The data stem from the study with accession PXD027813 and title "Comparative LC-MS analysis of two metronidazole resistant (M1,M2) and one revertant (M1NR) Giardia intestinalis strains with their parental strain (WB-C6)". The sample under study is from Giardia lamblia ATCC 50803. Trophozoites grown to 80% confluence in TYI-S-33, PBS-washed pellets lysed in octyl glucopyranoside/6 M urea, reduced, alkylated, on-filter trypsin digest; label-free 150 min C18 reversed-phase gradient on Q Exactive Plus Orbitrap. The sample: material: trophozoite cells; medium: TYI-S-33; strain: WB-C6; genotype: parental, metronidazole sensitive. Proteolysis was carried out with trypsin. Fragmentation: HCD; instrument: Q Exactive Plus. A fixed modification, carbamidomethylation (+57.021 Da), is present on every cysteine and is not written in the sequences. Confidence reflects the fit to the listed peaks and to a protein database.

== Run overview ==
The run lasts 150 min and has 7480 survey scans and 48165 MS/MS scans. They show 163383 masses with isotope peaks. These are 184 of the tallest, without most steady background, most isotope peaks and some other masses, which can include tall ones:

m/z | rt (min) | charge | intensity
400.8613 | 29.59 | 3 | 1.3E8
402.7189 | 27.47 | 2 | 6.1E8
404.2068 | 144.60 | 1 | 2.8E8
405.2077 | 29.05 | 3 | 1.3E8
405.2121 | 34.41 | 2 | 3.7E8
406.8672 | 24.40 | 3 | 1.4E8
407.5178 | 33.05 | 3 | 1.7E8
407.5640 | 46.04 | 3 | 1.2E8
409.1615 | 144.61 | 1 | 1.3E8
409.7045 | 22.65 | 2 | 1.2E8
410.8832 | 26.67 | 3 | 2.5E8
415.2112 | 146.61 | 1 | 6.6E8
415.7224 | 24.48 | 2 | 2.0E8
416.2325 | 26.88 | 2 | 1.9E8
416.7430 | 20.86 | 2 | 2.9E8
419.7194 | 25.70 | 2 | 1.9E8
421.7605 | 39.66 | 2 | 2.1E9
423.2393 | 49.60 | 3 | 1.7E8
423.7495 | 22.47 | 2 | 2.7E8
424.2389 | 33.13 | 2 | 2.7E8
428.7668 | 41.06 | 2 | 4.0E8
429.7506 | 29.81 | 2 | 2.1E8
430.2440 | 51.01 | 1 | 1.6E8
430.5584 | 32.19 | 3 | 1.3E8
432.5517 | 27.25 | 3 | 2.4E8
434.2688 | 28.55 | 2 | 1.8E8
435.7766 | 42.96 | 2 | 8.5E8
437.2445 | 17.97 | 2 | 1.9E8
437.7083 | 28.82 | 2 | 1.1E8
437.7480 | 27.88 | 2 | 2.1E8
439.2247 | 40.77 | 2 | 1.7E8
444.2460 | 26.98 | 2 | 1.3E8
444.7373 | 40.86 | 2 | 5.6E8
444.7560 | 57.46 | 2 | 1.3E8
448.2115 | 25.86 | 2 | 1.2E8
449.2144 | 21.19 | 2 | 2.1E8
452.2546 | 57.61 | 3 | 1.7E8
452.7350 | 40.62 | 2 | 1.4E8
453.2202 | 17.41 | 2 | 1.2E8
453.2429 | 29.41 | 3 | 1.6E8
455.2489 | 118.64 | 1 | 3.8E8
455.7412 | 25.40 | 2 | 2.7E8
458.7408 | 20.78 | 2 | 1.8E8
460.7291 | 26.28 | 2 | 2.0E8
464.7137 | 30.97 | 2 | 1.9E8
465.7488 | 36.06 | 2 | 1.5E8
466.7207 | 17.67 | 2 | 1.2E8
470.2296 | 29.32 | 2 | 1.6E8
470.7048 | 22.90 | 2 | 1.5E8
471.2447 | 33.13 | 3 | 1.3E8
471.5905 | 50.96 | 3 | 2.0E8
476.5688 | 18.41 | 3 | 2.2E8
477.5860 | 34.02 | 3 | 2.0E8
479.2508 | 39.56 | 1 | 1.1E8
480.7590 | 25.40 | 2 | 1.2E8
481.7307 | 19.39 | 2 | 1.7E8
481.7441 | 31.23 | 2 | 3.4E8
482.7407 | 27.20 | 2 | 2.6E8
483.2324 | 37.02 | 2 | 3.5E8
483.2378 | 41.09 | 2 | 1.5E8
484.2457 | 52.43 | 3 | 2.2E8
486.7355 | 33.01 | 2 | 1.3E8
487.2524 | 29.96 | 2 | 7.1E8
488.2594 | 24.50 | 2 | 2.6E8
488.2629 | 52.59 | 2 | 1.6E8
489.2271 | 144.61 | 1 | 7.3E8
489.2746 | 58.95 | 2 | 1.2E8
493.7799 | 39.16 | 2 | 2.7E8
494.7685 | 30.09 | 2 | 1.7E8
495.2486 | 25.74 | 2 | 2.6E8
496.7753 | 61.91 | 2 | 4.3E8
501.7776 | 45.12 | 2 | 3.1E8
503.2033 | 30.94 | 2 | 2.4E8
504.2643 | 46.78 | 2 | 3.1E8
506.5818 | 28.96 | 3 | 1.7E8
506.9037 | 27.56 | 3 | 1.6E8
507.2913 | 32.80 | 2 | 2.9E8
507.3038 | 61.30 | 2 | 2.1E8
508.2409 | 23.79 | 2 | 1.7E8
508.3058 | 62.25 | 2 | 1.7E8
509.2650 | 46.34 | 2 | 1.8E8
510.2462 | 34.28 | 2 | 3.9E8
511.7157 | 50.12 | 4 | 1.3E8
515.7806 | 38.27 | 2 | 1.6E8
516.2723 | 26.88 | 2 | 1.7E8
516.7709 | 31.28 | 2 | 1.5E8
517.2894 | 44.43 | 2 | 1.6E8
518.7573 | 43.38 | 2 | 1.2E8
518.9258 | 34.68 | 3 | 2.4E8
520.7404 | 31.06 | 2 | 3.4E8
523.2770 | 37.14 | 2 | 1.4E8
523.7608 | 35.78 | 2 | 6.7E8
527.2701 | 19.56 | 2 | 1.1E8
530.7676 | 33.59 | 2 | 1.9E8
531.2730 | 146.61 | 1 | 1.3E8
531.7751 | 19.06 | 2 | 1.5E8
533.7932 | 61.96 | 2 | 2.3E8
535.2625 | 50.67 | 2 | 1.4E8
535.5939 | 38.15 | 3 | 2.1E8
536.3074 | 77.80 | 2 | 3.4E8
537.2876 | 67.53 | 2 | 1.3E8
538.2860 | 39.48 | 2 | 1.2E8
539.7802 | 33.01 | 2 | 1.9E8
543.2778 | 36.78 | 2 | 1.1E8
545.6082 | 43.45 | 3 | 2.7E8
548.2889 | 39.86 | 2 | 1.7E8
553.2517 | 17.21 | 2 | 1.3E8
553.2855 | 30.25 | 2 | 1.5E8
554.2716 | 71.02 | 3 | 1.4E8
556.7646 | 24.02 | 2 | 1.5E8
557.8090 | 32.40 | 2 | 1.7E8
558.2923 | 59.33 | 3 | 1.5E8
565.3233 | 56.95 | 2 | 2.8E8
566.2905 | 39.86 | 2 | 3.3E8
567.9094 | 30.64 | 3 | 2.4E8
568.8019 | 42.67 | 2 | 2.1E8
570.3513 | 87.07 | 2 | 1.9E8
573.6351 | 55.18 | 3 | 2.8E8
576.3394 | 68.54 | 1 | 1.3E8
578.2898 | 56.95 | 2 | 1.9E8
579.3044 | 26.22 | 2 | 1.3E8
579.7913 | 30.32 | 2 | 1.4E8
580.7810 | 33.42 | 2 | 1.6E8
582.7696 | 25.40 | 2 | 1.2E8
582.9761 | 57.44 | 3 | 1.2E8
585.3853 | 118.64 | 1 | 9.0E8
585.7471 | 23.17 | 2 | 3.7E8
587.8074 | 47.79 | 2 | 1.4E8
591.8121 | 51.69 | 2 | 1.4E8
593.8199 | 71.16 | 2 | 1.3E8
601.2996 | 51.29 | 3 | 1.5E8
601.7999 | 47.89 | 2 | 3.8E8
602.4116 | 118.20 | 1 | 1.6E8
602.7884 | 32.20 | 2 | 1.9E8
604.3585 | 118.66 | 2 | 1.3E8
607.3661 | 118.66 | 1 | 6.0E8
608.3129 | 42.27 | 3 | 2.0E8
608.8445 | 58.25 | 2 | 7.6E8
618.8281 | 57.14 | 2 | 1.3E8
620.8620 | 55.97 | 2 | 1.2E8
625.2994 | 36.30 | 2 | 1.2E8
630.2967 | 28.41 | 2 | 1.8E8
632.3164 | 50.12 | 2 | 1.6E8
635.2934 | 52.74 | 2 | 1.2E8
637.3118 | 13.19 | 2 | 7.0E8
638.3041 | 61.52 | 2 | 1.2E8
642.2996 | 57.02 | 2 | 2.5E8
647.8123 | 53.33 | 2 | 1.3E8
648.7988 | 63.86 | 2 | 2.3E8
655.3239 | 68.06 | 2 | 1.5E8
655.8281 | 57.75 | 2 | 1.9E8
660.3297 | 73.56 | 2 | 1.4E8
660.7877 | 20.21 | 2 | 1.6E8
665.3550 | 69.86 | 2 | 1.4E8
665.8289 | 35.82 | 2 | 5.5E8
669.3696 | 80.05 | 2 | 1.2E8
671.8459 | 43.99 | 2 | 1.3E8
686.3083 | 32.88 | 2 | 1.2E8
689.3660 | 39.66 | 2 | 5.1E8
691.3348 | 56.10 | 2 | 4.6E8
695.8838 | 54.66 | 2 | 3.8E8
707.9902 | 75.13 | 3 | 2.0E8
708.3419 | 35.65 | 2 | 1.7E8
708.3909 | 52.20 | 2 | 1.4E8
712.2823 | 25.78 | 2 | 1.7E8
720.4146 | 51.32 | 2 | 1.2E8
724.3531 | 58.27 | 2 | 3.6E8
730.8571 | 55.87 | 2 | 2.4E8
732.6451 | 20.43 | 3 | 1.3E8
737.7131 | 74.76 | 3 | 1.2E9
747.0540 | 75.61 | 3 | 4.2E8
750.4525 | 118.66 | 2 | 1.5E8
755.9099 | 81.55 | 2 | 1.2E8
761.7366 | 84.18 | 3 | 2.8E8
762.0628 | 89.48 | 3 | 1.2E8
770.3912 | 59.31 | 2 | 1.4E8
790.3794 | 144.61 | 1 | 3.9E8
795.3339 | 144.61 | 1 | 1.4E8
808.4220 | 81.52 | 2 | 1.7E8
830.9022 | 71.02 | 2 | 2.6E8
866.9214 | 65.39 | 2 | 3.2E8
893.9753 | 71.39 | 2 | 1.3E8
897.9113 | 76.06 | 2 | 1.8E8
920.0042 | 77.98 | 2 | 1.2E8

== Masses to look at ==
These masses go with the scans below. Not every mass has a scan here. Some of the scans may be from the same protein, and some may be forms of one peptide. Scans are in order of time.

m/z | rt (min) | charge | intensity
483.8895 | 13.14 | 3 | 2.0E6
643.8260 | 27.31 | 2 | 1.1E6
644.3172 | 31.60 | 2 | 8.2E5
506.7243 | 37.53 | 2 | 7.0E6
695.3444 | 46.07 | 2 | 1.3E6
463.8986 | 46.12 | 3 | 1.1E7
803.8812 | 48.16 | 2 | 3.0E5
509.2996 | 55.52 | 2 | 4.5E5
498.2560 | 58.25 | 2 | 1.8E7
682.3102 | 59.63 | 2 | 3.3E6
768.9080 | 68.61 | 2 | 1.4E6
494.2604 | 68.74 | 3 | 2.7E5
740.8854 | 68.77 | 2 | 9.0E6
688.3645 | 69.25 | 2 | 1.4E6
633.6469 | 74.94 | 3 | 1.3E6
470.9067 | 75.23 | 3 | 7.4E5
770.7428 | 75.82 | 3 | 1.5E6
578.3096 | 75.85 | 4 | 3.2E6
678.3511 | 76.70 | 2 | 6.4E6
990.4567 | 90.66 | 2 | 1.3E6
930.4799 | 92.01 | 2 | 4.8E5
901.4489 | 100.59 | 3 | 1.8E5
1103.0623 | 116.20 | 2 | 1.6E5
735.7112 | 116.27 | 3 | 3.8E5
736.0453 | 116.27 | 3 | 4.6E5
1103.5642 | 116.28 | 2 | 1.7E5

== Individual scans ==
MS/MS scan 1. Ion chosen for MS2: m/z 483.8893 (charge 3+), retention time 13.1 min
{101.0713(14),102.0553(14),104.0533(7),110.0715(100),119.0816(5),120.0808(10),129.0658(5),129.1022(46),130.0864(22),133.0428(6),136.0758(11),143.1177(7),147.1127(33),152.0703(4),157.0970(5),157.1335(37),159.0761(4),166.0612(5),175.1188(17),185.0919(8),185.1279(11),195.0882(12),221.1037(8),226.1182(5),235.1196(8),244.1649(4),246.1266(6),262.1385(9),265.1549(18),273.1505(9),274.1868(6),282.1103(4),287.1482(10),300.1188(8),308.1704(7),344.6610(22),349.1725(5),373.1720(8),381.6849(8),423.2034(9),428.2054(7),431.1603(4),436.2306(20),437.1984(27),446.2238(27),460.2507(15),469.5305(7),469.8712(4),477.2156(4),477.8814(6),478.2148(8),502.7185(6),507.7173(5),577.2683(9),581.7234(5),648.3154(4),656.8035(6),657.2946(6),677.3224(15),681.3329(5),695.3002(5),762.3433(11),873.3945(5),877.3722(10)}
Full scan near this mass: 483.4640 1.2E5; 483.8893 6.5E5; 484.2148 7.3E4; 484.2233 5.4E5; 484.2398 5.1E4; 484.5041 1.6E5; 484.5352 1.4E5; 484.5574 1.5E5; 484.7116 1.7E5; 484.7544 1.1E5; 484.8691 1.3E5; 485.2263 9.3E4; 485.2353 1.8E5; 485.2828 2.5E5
Identified fragments: no ion series assigned
First choice: unknown

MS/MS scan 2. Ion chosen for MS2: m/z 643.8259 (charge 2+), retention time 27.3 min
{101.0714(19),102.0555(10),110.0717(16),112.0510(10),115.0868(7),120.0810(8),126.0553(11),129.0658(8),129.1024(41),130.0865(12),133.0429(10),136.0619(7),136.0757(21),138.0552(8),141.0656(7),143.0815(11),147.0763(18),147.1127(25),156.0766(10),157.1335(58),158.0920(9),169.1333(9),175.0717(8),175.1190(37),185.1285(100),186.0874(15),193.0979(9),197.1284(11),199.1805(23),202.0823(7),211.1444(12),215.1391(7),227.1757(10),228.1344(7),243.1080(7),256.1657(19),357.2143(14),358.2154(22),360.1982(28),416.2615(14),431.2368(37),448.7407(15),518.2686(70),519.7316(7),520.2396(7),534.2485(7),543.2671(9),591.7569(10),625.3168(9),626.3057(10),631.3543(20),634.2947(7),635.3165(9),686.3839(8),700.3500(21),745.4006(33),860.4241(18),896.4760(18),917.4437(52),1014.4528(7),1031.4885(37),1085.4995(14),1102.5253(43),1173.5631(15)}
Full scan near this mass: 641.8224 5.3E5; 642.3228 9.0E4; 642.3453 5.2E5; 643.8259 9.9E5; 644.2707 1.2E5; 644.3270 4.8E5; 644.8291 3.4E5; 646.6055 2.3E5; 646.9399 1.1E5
Identified fragments: y1 175.1190; y3 360.1982; y4 431.2368; y5 518.2686; y6 631.3543; y7 745.4006; y8 860.4241; y9 917.4437; y10 1031.4885; y11 1102.5253; y12 1173.5631; b2 185.1285; b3 256.1657; y1-NH3 158.0920; y10-NH3 1014.4528; y11-NH3 1085.4995; a2 157.1335; precursor-NH3^2 635.3165; internal AA-CO 115.0868; internal AG 129.0658; internal AA 143.0815; internal AN 186.0874; internal NL 228.1344; internal ANG 243.1080; Imm-Q 101.0714
First choice: IAANGDNLSAGQR
Conf.: 99%
Source protein: Multidrug resistance-associated protein 1 (GL50803_00115052, A8BM10)

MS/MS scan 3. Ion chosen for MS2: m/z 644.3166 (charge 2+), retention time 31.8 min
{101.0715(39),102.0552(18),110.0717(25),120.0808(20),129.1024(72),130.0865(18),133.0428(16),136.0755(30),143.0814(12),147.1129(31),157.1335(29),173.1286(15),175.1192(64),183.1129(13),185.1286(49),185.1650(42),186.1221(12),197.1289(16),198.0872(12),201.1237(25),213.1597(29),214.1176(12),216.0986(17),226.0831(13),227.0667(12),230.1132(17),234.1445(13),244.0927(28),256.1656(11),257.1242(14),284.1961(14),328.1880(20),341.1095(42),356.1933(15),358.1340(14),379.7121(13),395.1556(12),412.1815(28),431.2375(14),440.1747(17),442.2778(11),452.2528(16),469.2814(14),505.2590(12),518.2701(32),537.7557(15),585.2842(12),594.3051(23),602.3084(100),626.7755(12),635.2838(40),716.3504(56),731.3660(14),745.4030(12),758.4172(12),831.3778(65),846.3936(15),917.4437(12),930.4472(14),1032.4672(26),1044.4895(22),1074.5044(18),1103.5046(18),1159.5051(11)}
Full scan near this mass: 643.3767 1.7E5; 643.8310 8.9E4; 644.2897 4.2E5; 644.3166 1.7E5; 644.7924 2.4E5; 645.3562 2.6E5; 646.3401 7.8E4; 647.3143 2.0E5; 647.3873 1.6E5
Relative to scan 2, this peptide measures about 0.98 Da heavier. The peaks in common include scan 2's b2, b3, y1, y4, y5, y7 and y9. Shifted by that mass: that scan's y10 to 1032.4672, y11 to 1103.5046.
Identified fragments: y1 175.1192; y4 431.2375; y5 518.2701; y7 745.4030; y9 917.4437; y10 1032.4672; y11 1103.5046; b2 185.1286; b3 256.1656; a2 157.1335; Imm-Q 101.0715
First choice: IAAN(+0.98)GDNLSAGQR
Conf.: 99%
Source protein: Multidrug resistance-associated protein 1 (GL50803_00115052, A8BM10)

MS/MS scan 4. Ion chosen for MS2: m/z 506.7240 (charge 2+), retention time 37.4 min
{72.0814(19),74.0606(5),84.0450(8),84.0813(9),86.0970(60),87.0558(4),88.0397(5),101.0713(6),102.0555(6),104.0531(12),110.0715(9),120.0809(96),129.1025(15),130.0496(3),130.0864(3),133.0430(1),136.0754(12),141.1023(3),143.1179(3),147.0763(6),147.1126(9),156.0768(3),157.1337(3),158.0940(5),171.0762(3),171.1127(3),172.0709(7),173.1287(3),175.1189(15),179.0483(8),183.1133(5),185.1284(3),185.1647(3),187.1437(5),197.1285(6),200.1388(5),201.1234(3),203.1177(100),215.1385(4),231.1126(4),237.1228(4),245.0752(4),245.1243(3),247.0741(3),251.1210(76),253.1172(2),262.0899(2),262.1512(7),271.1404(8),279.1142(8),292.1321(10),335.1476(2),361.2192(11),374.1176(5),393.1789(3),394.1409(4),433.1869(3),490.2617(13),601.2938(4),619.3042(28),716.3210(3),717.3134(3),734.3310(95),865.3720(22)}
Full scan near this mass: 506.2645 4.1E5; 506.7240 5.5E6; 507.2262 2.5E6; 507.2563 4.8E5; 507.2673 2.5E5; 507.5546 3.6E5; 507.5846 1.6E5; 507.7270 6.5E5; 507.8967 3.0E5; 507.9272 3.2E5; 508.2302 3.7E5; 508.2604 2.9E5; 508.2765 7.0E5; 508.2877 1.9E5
Identified fragments: y1 175.1189; y2 262.1512; y3 361.2192; y4 490.2617; y5 619.3042; y6 734.3310; y7 865.3720; y7^2 433.1869; b2 279.1142; b3 394.1409; y1-NH3 158.0940; y2-NH3 245.1243; y4-NH3^2 237.1228; y5-H2O 601.2938; y6-H2O 716.3210; a2 251.1210; internal DE 245.0752; internal MD 247.0741; internal DEE 374.1176; Imm-V 72.0814; Imm-E-H2O 84.0450; Imm-D 88.0397; Imm-E 102.0555; Imm-M 104.0531; Imm-F 120.0809
First choice: FMDEEVSR
Conf.: 99%
Source protein: Uncharacterized protein (GL50803_0016507, A8BA49)

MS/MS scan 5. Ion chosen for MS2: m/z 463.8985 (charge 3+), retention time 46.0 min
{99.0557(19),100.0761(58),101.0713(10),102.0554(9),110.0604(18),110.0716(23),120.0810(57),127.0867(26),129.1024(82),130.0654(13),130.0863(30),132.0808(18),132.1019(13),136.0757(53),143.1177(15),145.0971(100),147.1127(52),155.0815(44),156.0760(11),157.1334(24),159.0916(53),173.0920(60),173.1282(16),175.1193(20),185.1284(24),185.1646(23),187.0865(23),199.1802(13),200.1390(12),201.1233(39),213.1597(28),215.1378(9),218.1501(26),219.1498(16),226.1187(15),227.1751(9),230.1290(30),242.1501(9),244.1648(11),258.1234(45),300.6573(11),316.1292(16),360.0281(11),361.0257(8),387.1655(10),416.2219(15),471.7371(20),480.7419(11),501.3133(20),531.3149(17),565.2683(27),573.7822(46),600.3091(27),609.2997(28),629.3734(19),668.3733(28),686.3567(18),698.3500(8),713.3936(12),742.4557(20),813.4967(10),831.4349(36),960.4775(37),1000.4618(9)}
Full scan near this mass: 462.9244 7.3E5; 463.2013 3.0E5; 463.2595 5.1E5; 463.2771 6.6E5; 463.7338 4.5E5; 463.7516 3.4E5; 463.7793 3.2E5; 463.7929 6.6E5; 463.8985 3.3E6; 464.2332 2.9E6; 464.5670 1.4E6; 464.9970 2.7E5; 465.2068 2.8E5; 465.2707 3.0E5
Identified fragments: y1 147.1127; y2 218.1501; y5 531.3149; y6 668.3733; y7 831.4349; y7^2 416.2219; y8 960.4775; y8^2 480.7419; y9^2 573.7822; y10^2 609.2997; b2 173.0920; y1-H2O 129.1024; y1-NH3 130.0863; y2-H2O 200.1390; y2-NH3 201.1233; y8-H2O^2 471.7371; y9-NH3^2 565.2683; b2-H2O 155.0815; b3-H2O 226.1187; a2 145.0971; internal AL-CO 157.1334; internal AL 185.1284; internal AW-CO 230.1290; internal AW 258.1234; internal WE 316.1292; internal AWE 387.1655; Imm-E 102.0554; Imm-H 110.0716; Imm-Y 136.0757; Imm-W 159.0916
First choice: ATAWEYHEALAK
Conf.: 99%
Source protein: Uncharacterized protein (GL50803_0016507, A8BA49)

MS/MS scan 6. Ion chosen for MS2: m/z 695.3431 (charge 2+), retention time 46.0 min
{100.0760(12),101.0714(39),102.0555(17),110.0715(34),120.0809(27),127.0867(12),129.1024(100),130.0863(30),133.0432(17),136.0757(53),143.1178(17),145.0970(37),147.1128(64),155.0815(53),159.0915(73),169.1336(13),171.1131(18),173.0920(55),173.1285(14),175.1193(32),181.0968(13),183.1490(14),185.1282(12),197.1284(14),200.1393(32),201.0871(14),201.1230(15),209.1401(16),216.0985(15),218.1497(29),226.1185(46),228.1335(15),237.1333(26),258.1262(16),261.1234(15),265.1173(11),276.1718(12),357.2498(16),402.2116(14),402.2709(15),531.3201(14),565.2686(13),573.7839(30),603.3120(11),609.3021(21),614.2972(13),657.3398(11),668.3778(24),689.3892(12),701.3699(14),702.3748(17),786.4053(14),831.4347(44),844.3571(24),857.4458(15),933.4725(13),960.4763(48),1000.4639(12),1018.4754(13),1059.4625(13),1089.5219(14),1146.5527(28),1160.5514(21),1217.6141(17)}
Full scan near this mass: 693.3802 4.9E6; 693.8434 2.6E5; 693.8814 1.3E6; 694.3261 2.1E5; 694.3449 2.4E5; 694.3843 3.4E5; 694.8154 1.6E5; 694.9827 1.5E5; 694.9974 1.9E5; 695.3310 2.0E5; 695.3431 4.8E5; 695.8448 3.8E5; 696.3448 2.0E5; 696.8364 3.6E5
Same neutral mass as scan 5, at another charge and at about the same time. The peaks in common include scan 5's y1, y2, y5, y6, y7, y8, y9^2 and y10^2.
Identified fragments: y1 147.1128; y2 218.1497; y4 402.2709; y5 531.3201; y6 668.3778; y7 831.4347; y8 960.4763; y9 1146.5527; y9^2 573.7839; y10^2 609.3021; b2 173.0920; b9 1059.4625; y1-H2O 129.1024; y1-NH3 130.0863; y2-H2O 200.1393; y2-NH3 201.1230; y9-NH3^2 565.2686; b2-H2O 155.0815; b3-H2O 226.1185; a2 145.0970; internal AL 185.1282; internal EA 201.0871; internal AW 258.1262; Imm-E 102.0555; Imm-H 110.0715; Imm-Y 136.0757; Imm-W 159.0915
First choice: ATAWEYHEALAK
Conf.: 99%
Source protein: Uncharacterized protein (GL50803_0016507, A8BA49)

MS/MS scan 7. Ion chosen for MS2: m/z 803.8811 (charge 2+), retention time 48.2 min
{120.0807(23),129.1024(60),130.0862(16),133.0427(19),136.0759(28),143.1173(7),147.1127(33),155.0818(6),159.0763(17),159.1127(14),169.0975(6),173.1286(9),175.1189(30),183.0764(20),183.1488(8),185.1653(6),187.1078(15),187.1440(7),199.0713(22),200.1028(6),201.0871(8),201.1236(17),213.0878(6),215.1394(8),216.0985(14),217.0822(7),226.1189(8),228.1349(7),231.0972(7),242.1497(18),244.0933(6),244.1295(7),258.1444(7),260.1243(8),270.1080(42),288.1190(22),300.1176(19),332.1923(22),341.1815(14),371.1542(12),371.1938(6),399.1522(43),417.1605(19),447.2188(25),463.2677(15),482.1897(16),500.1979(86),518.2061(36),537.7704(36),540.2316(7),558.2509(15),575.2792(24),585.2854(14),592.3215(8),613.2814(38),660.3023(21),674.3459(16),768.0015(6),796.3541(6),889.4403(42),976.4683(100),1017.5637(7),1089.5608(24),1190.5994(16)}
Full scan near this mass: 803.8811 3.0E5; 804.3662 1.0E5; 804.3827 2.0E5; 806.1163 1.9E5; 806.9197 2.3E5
Identified fragments: y1 147.1127; y3 332.1923; y4 447.2188; y5 575.2792; y6 674.3459; y9 889.4403; y10 976.4683; y11 1089.5608; y12 1190.5994; b2 201.0871; b3 288.1190; b4 417.1605; b5 518.2061; y1-H2O 129.1024; y1-NH3 130.0862; y2-NH3 258.1444; y5-NH3 558.2509; b2-H2O 183.0764; b3-H2O 270.1080; b4-H2O 399.1522; b5-H2O 500.1979; b6-H2O 613.2814; a3 260.1243; internal AS 159.0763; internal LS-CO 173.1286; internal TL-CO 187.1440; internal SE-H2O 199.0713; internal LS 201.1236; internal ET-H2O 213.0878; internal TL 215.1394; internal SGA 216.0985; internal SE 217.0822; internal VQ 228.1349; internal ET 231.0972; internal QD 244.0933
First choice: (+42.01)-SASETLSSGAVQDGQK
Conf.: 99%
Source protein: Multidrug resistance-associated protein 1 (GL50803_00115052, A8BM10)

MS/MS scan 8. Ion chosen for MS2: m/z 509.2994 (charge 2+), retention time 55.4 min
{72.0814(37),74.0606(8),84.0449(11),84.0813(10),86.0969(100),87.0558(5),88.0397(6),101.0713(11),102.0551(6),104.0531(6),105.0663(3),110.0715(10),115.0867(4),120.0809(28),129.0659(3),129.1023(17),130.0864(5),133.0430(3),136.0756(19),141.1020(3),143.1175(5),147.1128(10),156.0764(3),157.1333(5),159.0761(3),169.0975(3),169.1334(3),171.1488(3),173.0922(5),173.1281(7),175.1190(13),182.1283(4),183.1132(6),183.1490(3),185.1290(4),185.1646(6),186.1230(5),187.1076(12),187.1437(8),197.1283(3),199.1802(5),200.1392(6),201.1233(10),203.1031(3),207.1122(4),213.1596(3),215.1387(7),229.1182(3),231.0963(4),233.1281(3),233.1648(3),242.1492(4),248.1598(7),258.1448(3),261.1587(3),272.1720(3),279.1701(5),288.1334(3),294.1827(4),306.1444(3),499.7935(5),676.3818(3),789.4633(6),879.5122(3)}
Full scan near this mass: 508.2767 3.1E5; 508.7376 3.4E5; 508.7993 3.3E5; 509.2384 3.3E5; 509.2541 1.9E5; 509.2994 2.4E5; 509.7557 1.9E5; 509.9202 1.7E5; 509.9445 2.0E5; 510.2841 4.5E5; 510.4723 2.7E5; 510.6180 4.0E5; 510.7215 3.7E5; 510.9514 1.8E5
Identified fragments: y1 175.1190; y2 272.1720; y5 676.3818; y6 789.4633; a1 101.0713; a2 200.1392; precursor-H2O^2 499.7935; internal VL-CO 185.1646; internal VL 213.1596; internal LQ 242.1492; Imm-V 72.0814; Imm-Q-NH3 84.0449; Imm-L/I 86.0969; Imm-Y 136.0756
First choice: QVLQLYPR selected as M+1
Conf.: 25%
Source protein: Multidrug resistance-associated protein 1 (GL50803_00115052, A8BM10), if the peptide is right

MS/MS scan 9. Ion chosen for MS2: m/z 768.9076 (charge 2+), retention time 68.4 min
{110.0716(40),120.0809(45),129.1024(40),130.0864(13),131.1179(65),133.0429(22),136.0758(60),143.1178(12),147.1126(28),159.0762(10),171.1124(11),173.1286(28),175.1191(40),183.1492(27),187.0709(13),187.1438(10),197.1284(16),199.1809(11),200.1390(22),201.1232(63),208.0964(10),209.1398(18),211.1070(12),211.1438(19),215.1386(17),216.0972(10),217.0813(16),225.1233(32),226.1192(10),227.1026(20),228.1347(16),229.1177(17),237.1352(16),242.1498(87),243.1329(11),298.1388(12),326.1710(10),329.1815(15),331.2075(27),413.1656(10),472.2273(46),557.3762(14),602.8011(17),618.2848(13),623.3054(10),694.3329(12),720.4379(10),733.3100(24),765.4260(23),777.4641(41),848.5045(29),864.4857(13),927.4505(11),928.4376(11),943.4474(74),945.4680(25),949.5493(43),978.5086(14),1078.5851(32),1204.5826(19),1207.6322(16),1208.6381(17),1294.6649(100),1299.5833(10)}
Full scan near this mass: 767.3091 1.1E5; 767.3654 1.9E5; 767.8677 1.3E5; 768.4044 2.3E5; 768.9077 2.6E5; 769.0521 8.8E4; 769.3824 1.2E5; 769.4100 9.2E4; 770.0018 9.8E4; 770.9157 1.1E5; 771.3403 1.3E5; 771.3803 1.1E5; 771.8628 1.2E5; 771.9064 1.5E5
Identified fragments: y1 175.1191; y3 331.2075; y5 557.3762; y6 720.4379; y7 777.4641; y8 848.5045; y9 949.5493; y10 1078.5851; y11 1207.6322; y12 1294.6649; b2 242.1498; b3 329.1815; b2-NH3 225.1233; Imm-Y 136.0758; y11 13C 1208.6381
First choice: LQSEETAGYLIGVR selected as M+1
Conf.: 99%
Source protein: Uncharacterized protein (GL50803_0016507, A8BA49)

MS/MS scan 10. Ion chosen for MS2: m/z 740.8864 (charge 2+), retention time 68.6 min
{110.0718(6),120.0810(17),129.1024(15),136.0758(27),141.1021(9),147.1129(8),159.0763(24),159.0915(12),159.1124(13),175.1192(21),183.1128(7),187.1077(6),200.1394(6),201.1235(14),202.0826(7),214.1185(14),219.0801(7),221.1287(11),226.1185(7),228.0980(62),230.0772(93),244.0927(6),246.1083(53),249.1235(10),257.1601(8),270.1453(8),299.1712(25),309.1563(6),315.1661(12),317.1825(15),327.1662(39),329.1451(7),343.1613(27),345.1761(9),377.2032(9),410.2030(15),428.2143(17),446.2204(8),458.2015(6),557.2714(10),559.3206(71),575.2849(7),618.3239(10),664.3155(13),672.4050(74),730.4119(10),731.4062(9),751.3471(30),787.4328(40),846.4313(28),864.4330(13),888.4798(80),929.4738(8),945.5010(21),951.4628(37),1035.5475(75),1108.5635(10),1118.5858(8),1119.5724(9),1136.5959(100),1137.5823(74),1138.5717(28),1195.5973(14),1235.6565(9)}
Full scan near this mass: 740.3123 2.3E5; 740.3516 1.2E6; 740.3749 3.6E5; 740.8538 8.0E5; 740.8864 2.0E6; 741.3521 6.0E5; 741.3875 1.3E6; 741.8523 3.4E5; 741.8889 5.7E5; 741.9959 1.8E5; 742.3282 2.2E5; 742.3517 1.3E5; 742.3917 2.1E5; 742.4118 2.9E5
Identified fragments: y1 175.1192; y5 559.3206; y6 672.4050; y7 787.4328; y8 888.4798; y9 1035.5475; y10 1136.5959; y11 1235.6565; b2 159.0763; b3 246.1083; b4 345.1761; b5 446.2204; y2-NH3 257.1601; y10-H2O 1118.5858; y10-NH3 1119.5724; b3-H2O 228.0980; b4-H2O 327.1662; b5-H2O 428.2143; b6-H2O 575.2849; a4 317.1825; internal SV-CO 159.1124; internal VT-H2O 183.1128; internal SV 187.1077; internal VT 201.1235; internal TF-CO 221.1287; internal TF 249.1235; Imm-F 120.0810
First choice: TGSVTFTDLPTSVR
Conf.: 99%
Source protein: Uncharacterized protein (GL50803_0016507, A8BA49)

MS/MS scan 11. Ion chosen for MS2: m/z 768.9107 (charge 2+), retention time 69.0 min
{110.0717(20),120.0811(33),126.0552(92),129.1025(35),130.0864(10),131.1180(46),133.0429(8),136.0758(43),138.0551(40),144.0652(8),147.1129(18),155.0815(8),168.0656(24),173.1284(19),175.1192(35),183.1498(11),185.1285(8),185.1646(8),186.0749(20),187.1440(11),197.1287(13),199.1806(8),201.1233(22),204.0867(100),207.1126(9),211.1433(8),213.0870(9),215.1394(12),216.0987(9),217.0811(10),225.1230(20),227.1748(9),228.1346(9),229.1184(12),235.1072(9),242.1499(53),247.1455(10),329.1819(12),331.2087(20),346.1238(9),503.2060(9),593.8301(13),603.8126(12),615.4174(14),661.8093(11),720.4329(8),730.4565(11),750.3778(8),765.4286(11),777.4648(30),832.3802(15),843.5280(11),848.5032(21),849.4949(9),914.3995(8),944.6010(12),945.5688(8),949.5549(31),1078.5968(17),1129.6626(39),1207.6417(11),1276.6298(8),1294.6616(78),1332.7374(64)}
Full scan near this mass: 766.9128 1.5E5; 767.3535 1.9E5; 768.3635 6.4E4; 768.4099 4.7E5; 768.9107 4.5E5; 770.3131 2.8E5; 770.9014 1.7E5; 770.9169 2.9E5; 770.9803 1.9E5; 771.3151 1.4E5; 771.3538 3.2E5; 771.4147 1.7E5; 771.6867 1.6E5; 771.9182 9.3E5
Identified fragments: y1 175.1192; y3 331.2087; y6 720.4329; y7 777.4648; y8 848.5032; y9 949.5549; y10 1078.5968; y11 1207.6417; y12 1294.6616; b2 242.1499; b3 329.1819; y12-H2O 1276.6298; b2-NH3 225.1230; internal SEE 346.1238; Imm-Y 136.0758
First choice: LQSEETAGYLIGVR selected as M+1
Conf.: 99%
Source protein: Uncharacterized protein (GL50803_0016507, A8BA49)

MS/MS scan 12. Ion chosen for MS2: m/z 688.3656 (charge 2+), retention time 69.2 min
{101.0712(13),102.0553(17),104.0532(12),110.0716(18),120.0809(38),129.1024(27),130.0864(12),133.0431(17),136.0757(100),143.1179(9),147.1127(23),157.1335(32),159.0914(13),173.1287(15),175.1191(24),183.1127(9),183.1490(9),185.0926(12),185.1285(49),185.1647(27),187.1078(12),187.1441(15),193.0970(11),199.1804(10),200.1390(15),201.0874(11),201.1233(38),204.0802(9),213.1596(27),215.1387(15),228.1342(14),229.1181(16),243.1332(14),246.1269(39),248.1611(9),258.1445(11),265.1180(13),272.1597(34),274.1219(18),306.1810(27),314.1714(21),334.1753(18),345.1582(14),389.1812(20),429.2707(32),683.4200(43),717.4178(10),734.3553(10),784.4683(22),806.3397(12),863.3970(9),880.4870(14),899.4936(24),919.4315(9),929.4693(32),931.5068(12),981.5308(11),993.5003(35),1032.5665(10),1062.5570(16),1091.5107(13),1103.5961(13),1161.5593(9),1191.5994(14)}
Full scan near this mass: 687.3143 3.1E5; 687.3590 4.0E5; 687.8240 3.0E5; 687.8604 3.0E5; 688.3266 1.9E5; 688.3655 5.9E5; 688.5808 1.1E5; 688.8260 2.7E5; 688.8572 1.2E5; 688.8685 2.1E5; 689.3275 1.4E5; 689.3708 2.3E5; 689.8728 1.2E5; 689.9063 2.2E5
Identified fragments: y1 175.1191; y6 683.4200; y7 784.4683; y8 899.4936; y9 1062.5570; y10 1191.5994; b2 185.1285; b3 314.1714; a2 157.1335; Imm-E 102.0553; Imm-Y 136.0757
First choice: IAEYDTPANLLR
Conf.: 99%
Source protein: Multidrug resistance-associated protein 1 (GL50803_00115052, A8BM10)

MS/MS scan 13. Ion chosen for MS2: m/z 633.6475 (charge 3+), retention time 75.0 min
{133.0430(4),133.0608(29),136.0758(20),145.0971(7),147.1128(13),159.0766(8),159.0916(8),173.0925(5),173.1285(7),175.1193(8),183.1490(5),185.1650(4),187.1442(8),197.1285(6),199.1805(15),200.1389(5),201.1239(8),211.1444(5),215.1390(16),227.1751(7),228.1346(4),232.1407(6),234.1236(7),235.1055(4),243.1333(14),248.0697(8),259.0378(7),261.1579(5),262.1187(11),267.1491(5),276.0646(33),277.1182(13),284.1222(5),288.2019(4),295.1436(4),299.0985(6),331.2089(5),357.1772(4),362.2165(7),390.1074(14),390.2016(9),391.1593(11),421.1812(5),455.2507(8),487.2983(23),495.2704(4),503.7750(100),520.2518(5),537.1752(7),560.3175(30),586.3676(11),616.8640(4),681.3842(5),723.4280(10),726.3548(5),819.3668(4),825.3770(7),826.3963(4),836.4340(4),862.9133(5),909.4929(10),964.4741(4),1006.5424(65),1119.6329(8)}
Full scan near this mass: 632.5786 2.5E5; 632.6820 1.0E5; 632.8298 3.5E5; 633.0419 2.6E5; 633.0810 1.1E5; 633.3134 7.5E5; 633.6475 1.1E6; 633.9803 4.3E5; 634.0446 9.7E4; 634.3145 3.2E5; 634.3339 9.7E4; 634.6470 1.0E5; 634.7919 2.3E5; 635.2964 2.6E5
Identified fragments: y1 175.1193; y2 232.1407; y3 331.2089; y5 487.2983; y6 586.3676; y7 723.4280; y7^2 362.2165; y9 909.4929; y9^2 455.2507; y10 1006.5424; y10^2 503.7750; y11 1119.6329; y11^2 560.3175; y12^2 616.8640; y13^2 681.3842; b2 276.0646; b3 390.1074; b4 537.1752; b15-NH3^2 825.3770; a2 248.0697; internal LP-CO 183.1490; internal IL-CO 199.1805; internal LP 211.1444; internal EI-CO 215.1390; internal IL 227.1751; internal NF-CO 234.1236; internal EI 243.1333; internal NF 262.1187; internal FE 277.1182; internal PGE 284.1222; internal FEI 390.2016; internal NFE 391.1593; internal PGEH 421.1812; internal PGEHV 520.2518; Imm-C(cam) 133.0430
First choice: DCNFEILPGEHVGVVGR selected as M+1
Conf.: 99%
Source protein: Multidrug resistance-associated protein 1 (GL50803_00115052, A8BM10)

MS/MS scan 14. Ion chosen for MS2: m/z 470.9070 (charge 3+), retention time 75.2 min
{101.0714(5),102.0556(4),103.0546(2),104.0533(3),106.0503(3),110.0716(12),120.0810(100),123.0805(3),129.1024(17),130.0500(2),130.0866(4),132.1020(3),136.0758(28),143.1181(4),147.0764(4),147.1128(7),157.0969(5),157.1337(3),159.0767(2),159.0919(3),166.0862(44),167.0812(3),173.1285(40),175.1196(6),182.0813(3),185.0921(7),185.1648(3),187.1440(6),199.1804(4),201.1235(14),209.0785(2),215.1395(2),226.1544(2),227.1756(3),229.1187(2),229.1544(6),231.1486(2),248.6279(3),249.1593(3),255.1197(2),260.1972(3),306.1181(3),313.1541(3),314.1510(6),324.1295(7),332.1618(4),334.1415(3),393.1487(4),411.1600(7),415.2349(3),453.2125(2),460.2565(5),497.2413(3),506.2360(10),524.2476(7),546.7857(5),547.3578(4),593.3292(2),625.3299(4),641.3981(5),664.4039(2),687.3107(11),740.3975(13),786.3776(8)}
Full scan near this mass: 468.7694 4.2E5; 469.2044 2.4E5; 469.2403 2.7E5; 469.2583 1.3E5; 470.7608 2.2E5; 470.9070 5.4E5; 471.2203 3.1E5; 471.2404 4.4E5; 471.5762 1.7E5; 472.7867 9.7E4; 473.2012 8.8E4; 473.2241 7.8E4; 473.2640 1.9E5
Identified fragments: y1 166.0862; y2 313.1541; y4 497.2413; y5 625.3299; b3 324.1295; b4 411.1600; b5 524.2476; b6 687.3107; b7 786.3776; b3-H2O 306.1181; b4-H2O 393.1487; b5-H2O 506.2360; a2 159.0767; internal PS-CO 157.0969; internal PS-H2O 167.0812; internal SL-CO 173.1285; internal PS 185.0921; internal SL 201.1235; internal KP 226.1544; internal PSF-H2O 314.1510; internal PSF 332.1618; internal KPSF 460.2565; Imm-H 110.0716; Imm-F 120.0810; Imm-Y 136.0758
First choice: DAHSLYVKPSFF
Conf.: 99%
Source protein: Uncharacterized protein (GL50803_0016507, A8BA49)

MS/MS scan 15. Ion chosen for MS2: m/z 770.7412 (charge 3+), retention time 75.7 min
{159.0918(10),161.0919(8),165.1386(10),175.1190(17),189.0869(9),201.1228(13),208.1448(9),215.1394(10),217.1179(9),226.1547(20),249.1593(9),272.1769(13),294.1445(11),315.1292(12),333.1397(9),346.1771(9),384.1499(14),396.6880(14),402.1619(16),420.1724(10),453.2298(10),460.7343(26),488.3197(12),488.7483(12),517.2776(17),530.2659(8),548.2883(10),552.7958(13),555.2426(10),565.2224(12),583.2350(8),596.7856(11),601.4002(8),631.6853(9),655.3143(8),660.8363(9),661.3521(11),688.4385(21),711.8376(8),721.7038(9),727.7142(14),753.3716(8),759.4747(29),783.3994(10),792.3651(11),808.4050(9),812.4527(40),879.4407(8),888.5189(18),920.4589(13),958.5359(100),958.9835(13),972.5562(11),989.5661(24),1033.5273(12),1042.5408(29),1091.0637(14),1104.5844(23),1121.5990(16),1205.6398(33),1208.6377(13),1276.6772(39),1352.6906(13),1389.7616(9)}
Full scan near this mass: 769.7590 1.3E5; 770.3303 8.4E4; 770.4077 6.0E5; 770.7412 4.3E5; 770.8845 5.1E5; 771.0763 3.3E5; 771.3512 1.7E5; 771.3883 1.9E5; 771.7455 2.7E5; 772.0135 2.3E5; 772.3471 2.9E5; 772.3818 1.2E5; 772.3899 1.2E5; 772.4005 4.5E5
Identified fragments: y1 175.1190; y4 488.3197; y5 601.4002; y6 688.4385; y7 759.4747; y8 888.5189; y9 989.5661; y12 1276.6772; y13 1389.7616; y19^2 1042.5408; y20^2 1091.0637; y20^3 727.7142; b2 226.1547; b7 783.3994; b8 920.4589; b8^2 460.7343; b9^2 517.2776; b10 1104.5844; b10^2 552.7958; b11 1205.6398; b12^2 660.8363; b2-H2O 208.1448; internal SL 201.1228; internal PPAPYE 655.3143
First choice: KPPAPYEHLATDTEASLSLIR selected as M+1
Conf.: 99%
Source protein: Uncharacterized protein (GL50803_0016507, A8BA49)

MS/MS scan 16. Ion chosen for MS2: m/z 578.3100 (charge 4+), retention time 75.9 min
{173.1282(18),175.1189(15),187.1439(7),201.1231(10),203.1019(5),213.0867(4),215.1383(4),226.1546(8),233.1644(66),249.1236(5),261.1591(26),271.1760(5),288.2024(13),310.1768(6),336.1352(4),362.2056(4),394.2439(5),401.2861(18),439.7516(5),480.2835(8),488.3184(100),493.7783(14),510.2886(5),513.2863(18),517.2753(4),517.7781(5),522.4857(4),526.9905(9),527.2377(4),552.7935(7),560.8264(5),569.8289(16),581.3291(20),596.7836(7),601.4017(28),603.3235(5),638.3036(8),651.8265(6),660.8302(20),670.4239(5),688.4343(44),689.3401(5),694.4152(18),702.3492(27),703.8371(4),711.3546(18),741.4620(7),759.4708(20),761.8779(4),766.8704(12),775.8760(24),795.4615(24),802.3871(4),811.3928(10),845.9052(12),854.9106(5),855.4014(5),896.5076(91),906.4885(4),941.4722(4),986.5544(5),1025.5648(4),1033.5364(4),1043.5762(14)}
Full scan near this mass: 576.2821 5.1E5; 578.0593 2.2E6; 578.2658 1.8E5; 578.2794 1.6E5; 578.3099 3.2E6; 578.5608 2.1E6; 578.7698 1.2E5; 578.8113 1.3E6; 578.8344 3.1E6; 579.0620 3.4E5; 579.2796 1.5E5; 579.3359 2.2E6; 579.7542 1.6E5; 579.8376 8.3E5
Identified fragments: y1 175.1189; y2 288.2024; y3 401.2861; y4 488.3184; y5 601.4017; y6 688.4343; y7 759.4708; b2 226.1546; b4 394.2439; b9 1033.5364; b9^2 517.2753; b10^2 552.7935; b11^2 603.3235; b12^2 660.8302; b13^2 711.3546; b14^2 775.8760; b15^2 811.3928; b16^2 854.9106; y2-NH3 271.1760; y6-H2O 670.4239; y7-H2O 741.4620; b12-H2O^2 651.8265; b13-H2O^2 702.3492; b14-H2O^2 766.8704; b15-H2O^2 802.3871; b16-H2O^2 845.9052; internal SL-CO 173.1282; internal SL 201.1231; b9^2 13C 517.7781
First choice: KPPAPYEHLATDTEASLSLIR selected as M+1
Conf.: 99%
Source protein: Uncharacterized protein (GL50803_0016507, A8BA49)

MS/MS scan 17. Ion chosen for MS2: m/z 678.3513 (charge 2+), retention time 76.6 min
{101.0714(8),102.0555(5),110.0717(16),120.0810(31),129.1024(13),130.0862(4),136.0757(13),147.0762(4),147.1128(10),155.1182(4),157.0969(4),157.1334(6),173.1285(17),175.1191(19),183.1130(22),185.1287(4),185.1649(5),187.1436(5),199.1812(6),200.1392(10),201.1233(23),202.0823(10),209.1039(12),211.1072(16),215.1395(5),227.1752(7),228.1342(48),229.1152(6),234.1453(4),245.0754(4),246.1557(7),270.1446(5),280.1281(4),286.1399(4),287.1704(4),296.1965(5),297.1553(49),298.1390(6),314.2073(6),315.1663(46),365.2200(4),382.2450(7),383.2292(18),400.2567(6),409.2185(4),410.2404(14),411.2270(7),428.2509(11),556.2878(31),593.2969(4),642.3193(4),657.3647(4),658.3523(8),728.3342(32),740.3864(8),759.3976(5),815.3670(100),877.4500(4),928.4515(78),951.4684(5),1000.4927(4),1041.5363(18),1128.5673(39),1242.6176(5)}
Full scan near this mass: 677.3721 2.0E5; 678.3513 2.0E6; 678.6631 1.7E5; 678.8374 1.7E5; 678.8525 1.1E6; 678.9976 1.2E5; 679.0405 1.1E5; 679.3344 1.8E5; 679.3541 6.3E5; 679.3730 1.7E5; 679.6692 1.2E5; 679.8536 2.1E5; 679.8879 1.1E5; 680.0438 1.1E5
Identified fragments: y1 175.1191; y2 246.1557; y3 409.2185; y4 556.2878; y6 728.3342; y7 815.3670; y8 928.4515; y9 1041.5363; y10 1128.5673; y11 1242.6176; b2 228.1342; b3 315.1663; b4 428.2509; b2-NH3 211.1072; b3-H2O 297.1553; b3-NH3 298.1390; b4-H2O 410.2404; b4-NH3 411.2270; a2 200.1392; a3 287.1704; a4 400.2567; internal SL-CO 173.1285; internal SL-H2O 183.1130; internal LL-CO 199.1812; internal SL 201.1233; internal NS 202.0823; internal LL 227.1752; internal SLL-H2O 296.1965; internal SLL 314.2073; Imm-F 120.0810; Imm-Y 136.0757
First choice: LNSLLSGDFYAR
Conf.: 99%
Source protein: Uncharacterized protein (GL50803_0016507, A8BA49)

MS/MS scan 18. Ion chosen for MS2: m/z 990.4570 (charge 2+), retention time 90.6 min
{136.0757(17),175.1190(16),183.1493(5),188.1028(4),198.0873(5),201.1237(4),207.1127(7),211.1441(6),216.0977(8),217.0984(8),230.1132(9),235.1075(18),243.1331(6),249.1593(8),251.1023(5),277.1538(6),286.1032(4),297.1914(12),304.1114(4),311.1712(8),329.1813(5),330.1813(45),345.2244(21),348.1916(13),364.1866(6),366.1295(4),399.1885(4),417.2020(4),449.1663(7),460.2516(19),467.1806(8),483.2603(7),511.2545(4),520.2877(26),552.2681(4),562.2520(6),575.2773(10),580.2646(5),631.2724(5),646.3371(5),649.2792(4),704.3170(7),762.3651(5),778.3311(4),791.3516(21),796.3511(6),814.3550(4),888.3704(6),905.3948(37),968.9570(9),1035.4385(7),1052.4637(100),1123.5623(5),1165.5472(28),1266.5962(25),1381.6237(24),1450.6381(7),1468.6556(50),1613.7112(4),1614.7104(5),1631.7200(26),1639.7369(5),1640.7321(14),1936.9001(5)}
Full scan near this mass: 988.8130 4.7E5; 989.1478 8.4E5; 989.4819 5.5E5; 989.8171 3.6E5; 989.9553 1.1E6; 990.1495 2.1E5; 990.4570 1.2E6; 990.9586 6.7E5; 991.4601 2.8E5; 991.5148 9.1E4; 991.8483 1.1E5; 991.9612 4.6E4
Identified fragments: y1 175.1190; y3 345.2244; y4 460.2516; y5 575.2773; y6 704.3170; y7 791.3516; y8 905.3948; y9 1052.4637; y10 1165.5472; y11 1266.5962; y12 1381.6237; y13 1468.6556; y14 1631.7200; b2 235.1075; b3 348.1916; b4 511.2545; b7 814.3550; y8-NH3 888.3704; y9-NH3 1035.4385; y13-H2O 1450.6381; y14-H2O 1613.7112; b2-H2O 217.0984; b3-H2O 330.1813; b7-H2O 796.3511; a2 207.1127; a4 483.2603; internal SI 201.1237; internal IY-CO 249.1593; internal YS 251.1023; internal IY 277.1538; internal SDT-H2O 286.1032; internal SDT 304.1114; internal SIY 364.1866; internal YSD 366.1295; internal YSDT 467.1806; Imm-Y 136.0757; y14-H2O 13C 1614.7104
First choice: FSIYSDTIFNSEDDAVR selected as M+1
Conf.: 99%
Source protein: Uncharacterized protein (GL50803_0016507, A8BA49)

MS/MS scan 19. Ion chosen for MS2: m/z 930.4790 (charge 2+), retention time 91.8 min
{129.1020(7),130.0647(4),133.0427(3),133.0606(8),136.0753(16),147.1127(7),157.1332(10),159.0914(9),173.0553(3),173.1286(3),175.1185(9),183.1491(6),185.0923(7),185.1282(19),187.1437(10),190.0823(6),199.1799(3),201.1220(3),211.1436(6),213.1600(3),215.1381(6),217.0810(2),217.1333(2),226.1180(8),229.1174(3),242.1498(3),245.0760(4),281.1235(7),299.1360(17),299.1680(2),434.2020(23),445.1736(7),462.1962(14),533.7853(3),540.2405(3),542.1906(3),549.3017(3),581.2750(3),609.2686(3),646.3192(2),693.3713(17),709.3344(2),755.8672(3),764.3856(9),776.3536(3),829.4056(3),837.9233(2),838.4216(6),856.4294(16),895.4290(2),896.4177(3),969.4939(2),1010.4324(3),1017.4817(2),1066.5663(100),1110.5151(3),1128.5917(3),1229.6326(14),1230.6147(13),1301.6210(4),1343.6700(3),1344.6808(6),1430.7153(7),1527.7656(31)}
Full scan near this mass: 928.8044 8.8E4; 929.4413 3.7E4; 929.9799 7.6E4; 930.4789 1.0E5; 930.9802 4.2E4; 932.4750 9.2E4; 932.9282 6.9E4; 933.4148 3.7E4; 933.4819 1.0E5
Identified fragments: y1 175.1185; y6 693.3713; y7 856.4294; y9 1066.5663; y9^2 533.7853; y10 1229.6326; y11 1343.6700; y12 1430.7153; y13 1527.7656; y13^2 764.3856; y14^2 837.9233; b2 185.1282; y13-NH3^2 755.8672; y14-NH3^2 829.4056; b7-NH3 776.3536; a2 157.1332; internal PI-CO 183.1491; internal PS 185.0923; internal PI 211.1436; internal PSN-H2O 281.1235; internal PSN 299.1360; internal PSNY 462.1962; Imm-Y 136.0753; y14^2 13C 838.4216; y11 13C 1344.6808
First choice: ALFPSNYPIYGAYNIR selected as M+1
Conf.: 99%
Source protein: Uncharacterized protein (GL50803_0016507, A8BA49)

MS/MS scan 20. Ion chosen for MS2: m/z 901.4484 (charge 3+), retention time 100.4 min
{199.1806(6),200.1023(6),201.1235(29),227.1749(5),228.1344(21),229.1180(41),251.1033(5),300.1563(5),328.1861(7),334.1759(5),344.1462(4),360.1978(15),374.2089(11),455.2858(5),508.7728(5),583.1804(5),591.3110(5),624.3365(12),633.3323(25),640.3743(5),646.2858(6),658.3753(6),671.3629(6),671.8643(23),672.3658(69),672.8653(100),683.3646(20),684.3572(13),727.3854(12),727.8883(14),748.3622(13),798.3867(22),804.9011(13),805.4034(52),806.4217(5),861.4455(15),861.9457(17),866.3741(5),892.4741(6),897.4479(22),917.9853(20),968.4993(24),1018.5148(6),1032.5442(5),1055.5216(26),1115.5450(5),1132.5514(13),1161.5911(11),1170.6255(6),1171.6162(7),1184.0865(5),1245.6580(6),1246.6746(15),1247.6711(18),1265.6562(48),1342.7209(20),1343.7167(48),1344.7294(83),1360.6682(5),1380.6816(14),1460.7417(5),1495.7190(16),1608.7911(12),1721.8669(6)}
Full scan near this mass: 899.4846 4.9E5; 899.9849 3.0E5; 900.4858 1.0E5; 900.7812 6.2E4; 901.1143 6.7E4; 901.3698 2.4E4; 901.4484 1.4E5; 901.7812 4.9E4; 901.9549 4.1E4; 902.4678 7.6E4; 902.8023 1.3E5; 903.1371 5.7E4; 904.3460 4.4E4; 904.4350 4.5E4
Identified fragments: y3 360.1978; y6 683.3646; y7 798.3867; y8 897.4479; y9 968.4993; y10 1055.5216; y12 1265.6562; y12^2 633.3323; y13 1380.6816; y14 1495.7190; y14^2 748.3622; y15 1608.7911; y15^2 804.9011; y16 1721.8669; y16^2 861.4455; y17^2 917.9853; y22^2 1184.0865; b3 334.1759; b8 866.3741; y12-H2O^2 624.3365; internal LDD 344.1462; internal DILL 455.2858; y15^2 13C 805.4034; y16^2 13C 861.9457
First choice: AVYSGCDILLLDDPLSAVDSHVGQR selected as M+2
Conf.: 99%
Source protein: Multidrug resistance-associated protein 1 (GL50803_00115052, A8BM10)

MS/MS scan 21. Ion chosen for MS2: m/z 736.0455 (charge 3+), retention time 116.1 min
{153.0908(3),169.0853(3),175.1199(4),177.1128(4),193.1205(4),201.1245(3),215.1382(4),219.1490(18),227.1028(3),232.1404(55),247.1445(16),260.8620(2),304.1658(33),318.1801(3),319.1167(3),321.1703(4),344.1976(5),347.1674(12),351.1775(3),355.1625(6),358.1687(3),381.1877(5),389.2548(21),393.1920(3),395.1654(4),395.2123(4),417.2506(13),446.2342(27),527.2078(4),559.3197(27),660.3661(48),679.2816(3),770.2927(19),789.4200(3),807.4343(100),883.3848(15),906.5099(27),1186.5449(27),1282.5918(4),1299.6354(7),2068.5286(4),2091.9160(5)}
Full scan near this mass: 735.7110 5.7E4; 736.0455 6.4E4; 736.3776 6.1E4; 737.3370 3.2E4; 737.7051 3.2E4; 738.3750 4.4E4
Identified fragments: y1 175.1199; y2 232.1404; y3 347.1674; y4 446.2342; y5 559.3197; y6 660.3661; y7 807.4343; y8 906.5099; b2 247.1445; b3 304.1658; b4 417.2506; b11 1186.5449; b12 1299.6354; y7-H2O 789.4200; y7-H2O^2 395.2123; b12-NH3 1282.5918; a2 219.1490; a4 389.2548; internal TL 215.1382; internal PE 227.1028; internal FGL 318.1801; internal PEQ 355.1625; internal PEQGD 527.2078
First choice: VFGLPEQGDENLVFTLVDGR selected as M+1
Conf.: 99%
Source protein: Uncharacterized protein (GL50803_0016507, A8BA49)

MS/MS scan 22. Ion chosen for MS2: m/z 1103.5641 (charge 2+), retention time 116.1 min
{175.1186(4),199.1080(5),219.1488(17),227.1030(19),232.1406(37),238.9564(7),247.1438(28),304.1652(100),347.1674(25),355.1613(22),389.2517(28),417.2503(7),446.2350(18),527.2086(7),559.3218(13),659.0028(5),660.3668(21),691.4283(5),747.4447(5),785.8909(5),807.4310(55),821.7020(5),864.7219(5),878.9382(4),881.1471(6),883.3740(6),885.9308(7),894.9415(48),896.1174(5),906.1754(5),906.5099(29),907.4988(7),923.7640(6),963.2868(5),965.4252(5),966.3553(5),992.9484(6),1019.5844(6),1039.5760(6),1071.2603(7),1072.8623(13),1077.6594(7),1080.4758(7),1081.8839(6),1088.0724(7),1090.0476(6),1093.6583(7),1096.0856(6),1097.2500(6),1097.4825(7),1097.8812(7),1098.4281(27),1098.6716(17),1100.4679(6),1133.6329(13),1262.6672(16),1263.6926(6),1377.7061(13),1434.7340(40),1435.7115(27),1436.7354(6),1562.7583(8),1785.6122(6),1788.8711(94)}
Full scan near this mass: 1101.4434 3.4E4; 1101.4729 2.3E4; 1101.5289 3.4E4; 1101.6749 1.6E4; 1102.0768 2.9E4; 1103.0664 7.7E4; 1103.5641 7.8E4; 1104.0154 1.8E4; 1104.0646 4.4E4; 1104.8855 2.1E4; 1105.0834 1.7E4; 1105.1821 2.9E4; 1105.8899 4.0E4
Identified fragments: y1 175.1186; y2 232.1406; y3 347.1674; y4 446.2350; y5 559.3218; y6 660.3668; y7 807.4310; y8 906.5099; y9 1019.5844; y10 1133.6329; y11 1262.6672; y12 1377.7061; y13 1434.7340; y14 1562.7583; y16 1788.8711; y16^2 894.9415; b2 247.1438; b3 304.1652; b4 417.2503; y16-H2O^2 885.9308; a2 219.1488; a4 389.2517; internal PE-CO 199.1080; internal PE 227.1030; internal PEQ 355.1613; internal PEQGD 527.2086
First choice: VFGLPEQGDENLVFTLVDGR selected as M+1
Conf.: 99%
Source protein: Uncharacterized protein (GL50803_0016507, A8BA49)

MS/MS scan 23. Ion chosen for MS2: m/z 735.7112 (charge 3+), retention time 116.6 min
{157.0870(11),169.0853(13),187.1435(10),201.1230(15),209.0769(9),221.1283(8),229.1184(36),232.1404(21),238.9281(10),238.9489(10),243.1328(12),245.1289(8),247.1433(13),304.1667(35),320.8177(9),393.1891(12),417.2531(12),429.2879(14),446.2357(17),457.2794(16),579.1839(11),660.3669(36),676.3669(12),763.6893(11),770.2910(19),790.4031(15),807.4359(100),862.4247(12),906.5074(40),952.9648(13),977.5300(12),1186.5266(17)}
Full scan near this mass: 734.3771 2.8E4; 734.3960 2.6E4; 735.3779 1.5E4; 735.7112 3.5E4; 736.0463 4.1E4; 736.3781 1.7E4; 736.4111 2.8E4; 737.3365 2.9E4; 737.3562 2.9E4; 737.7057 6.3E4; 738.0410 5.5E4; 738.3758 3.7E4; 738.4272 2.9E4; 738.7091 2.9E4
Identified fragments: y2 232.1404; y4 446.2357; y6 660.3669; y7 807.4359; y8 906.5074; b2 247.1433; b3 304.1667; b4 417.2531; b11 1186.5266; y7-NH3 790.4031
First choice: VFGLPEQGDENLVFTLVDGR
Conf.: 90%
Source protein: Uncharacterized protein (GL50803_0016507, A8BA49)

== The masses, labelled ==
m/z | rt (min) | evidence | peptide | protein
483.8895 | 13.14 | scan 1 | no label | -
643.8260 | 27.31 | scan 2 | IAANGDNLSAGQR | Multidrug resistance-associated protein 1 (A8BM10)
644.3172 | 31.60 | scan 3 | IAAN(+0.98)GDNLSAGQR | Multidrug resistance-associated protein 1 (A8BM10)
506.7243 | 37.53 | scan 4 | FMDEEVSR | Uncharacterized protein (A8BA49)
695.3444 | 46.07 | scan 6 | ATAWEYHEALAK | Uncharacterized protein (A8BA49)
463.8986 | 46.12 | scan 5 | ATAWEYHEALAK | Uncharacterized protein (A8BA49)
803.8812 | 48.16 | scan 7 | (+42.01)-SASETLSSGAVQDGQK | Multidrug resistance-associated protein 1 (A8BM10)
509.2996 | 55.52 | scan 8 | QVLQLYPR selected as M+1 (only a guess) | Multidrug resistance-associated protein 1 (A8BM10), if the peptide is right
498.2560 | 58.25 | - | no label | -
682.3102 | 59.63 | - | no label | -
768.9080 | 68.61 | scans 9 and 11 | LQSEETAGYLIGVR selected as M+1 | Uncharacterized protein (A8BA49)
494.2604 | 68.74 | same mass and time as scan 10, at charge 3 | TGSVTFTDLPTSVR | Uncharacterized protein (A8BA49)
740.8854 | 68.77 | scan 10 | TGSVTFTDLPTSVR | Uncharacterized protein (A8BA49)
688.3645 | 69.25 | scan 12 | IAEYDTPANLLR | Multidrug resistance-associated protein 1 (A8BM10)
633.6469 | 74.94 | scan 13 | DCNFEILPGEHVGVVGR selected as M+1 | Multidrug resistance-associated protein 1 (A8BM10)
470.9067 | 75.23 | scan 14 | DAHSLYVKPSFF | Uncharacterized protein (A8BA49)
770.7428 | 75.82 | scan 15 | KPPAPYEHLATDTEASLSLIR selected as M+1 | Uncharacterized protein (A8BA49)
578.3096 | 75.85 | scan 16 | KPPAPYEHLATDTEASLSLIR selected as M+1 | Uncharacterized protein (A8BA49)
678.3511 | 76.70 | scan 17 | LNSLLSGDFYAR | Uncharacterized protein (A8BA49)
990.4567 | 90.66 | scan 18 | FSIYSDTIFNSEDDAVR selected as M+1 | Uncharacterized protein (A8BA49)
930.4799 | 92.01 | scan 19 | ALFPSNYPIYGAYNIR selected as M+1 | Uncharacterized protein (A8BA49)
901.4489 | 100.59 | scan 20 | AVYSGCDILLLDDPLSAVDSHVGQR selected as M+2 | Multidrug resistance-associated protein 1 (A8BM10)
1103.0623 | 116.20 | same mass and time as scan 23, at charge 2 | VFGLPEQGDENLVFTLVDGR | Uncharacterized protein (A8BA49)
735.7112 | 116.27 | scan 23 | VFGLPEQGDENLVFTLVDGR | Uncharacterized protein (A8BA49)
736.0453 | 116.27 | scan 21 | VFGLPEQGDENLVFTLVDGR selected as M+1 | Uncharacterized protein (A8BA49)
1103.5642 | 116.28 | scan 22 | VFGLPEQGDENLVFTLVDGR selected as M+1 | Uncharacterized protein (A8BA49)

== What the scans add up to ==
- Scans 2, 3, 7, 12, 13 and 20: 5 peptides of Multidrug resistance-associated protein 1 (GL50803_00115052, A8BM10). These scans cover residues 2-17, 817-841, 1334-1350, 1461-1473 and 1543-1554 of its 1598 residues. Scan 8 may belong here too.
- Scans 4, 5, 6, 9, 10, 11, 14, 15, 16, 17, 18, 19, 21, 22 and 23: 10 peptides of Uncharacterized protein (GL50803_0016507, A8BA49). These scans cover residues 65-85, 95-106, 113-124, 140-153, 205-216, 220-239, 245-261, 290-303, 327-334 and 444-459 of its 875 residues.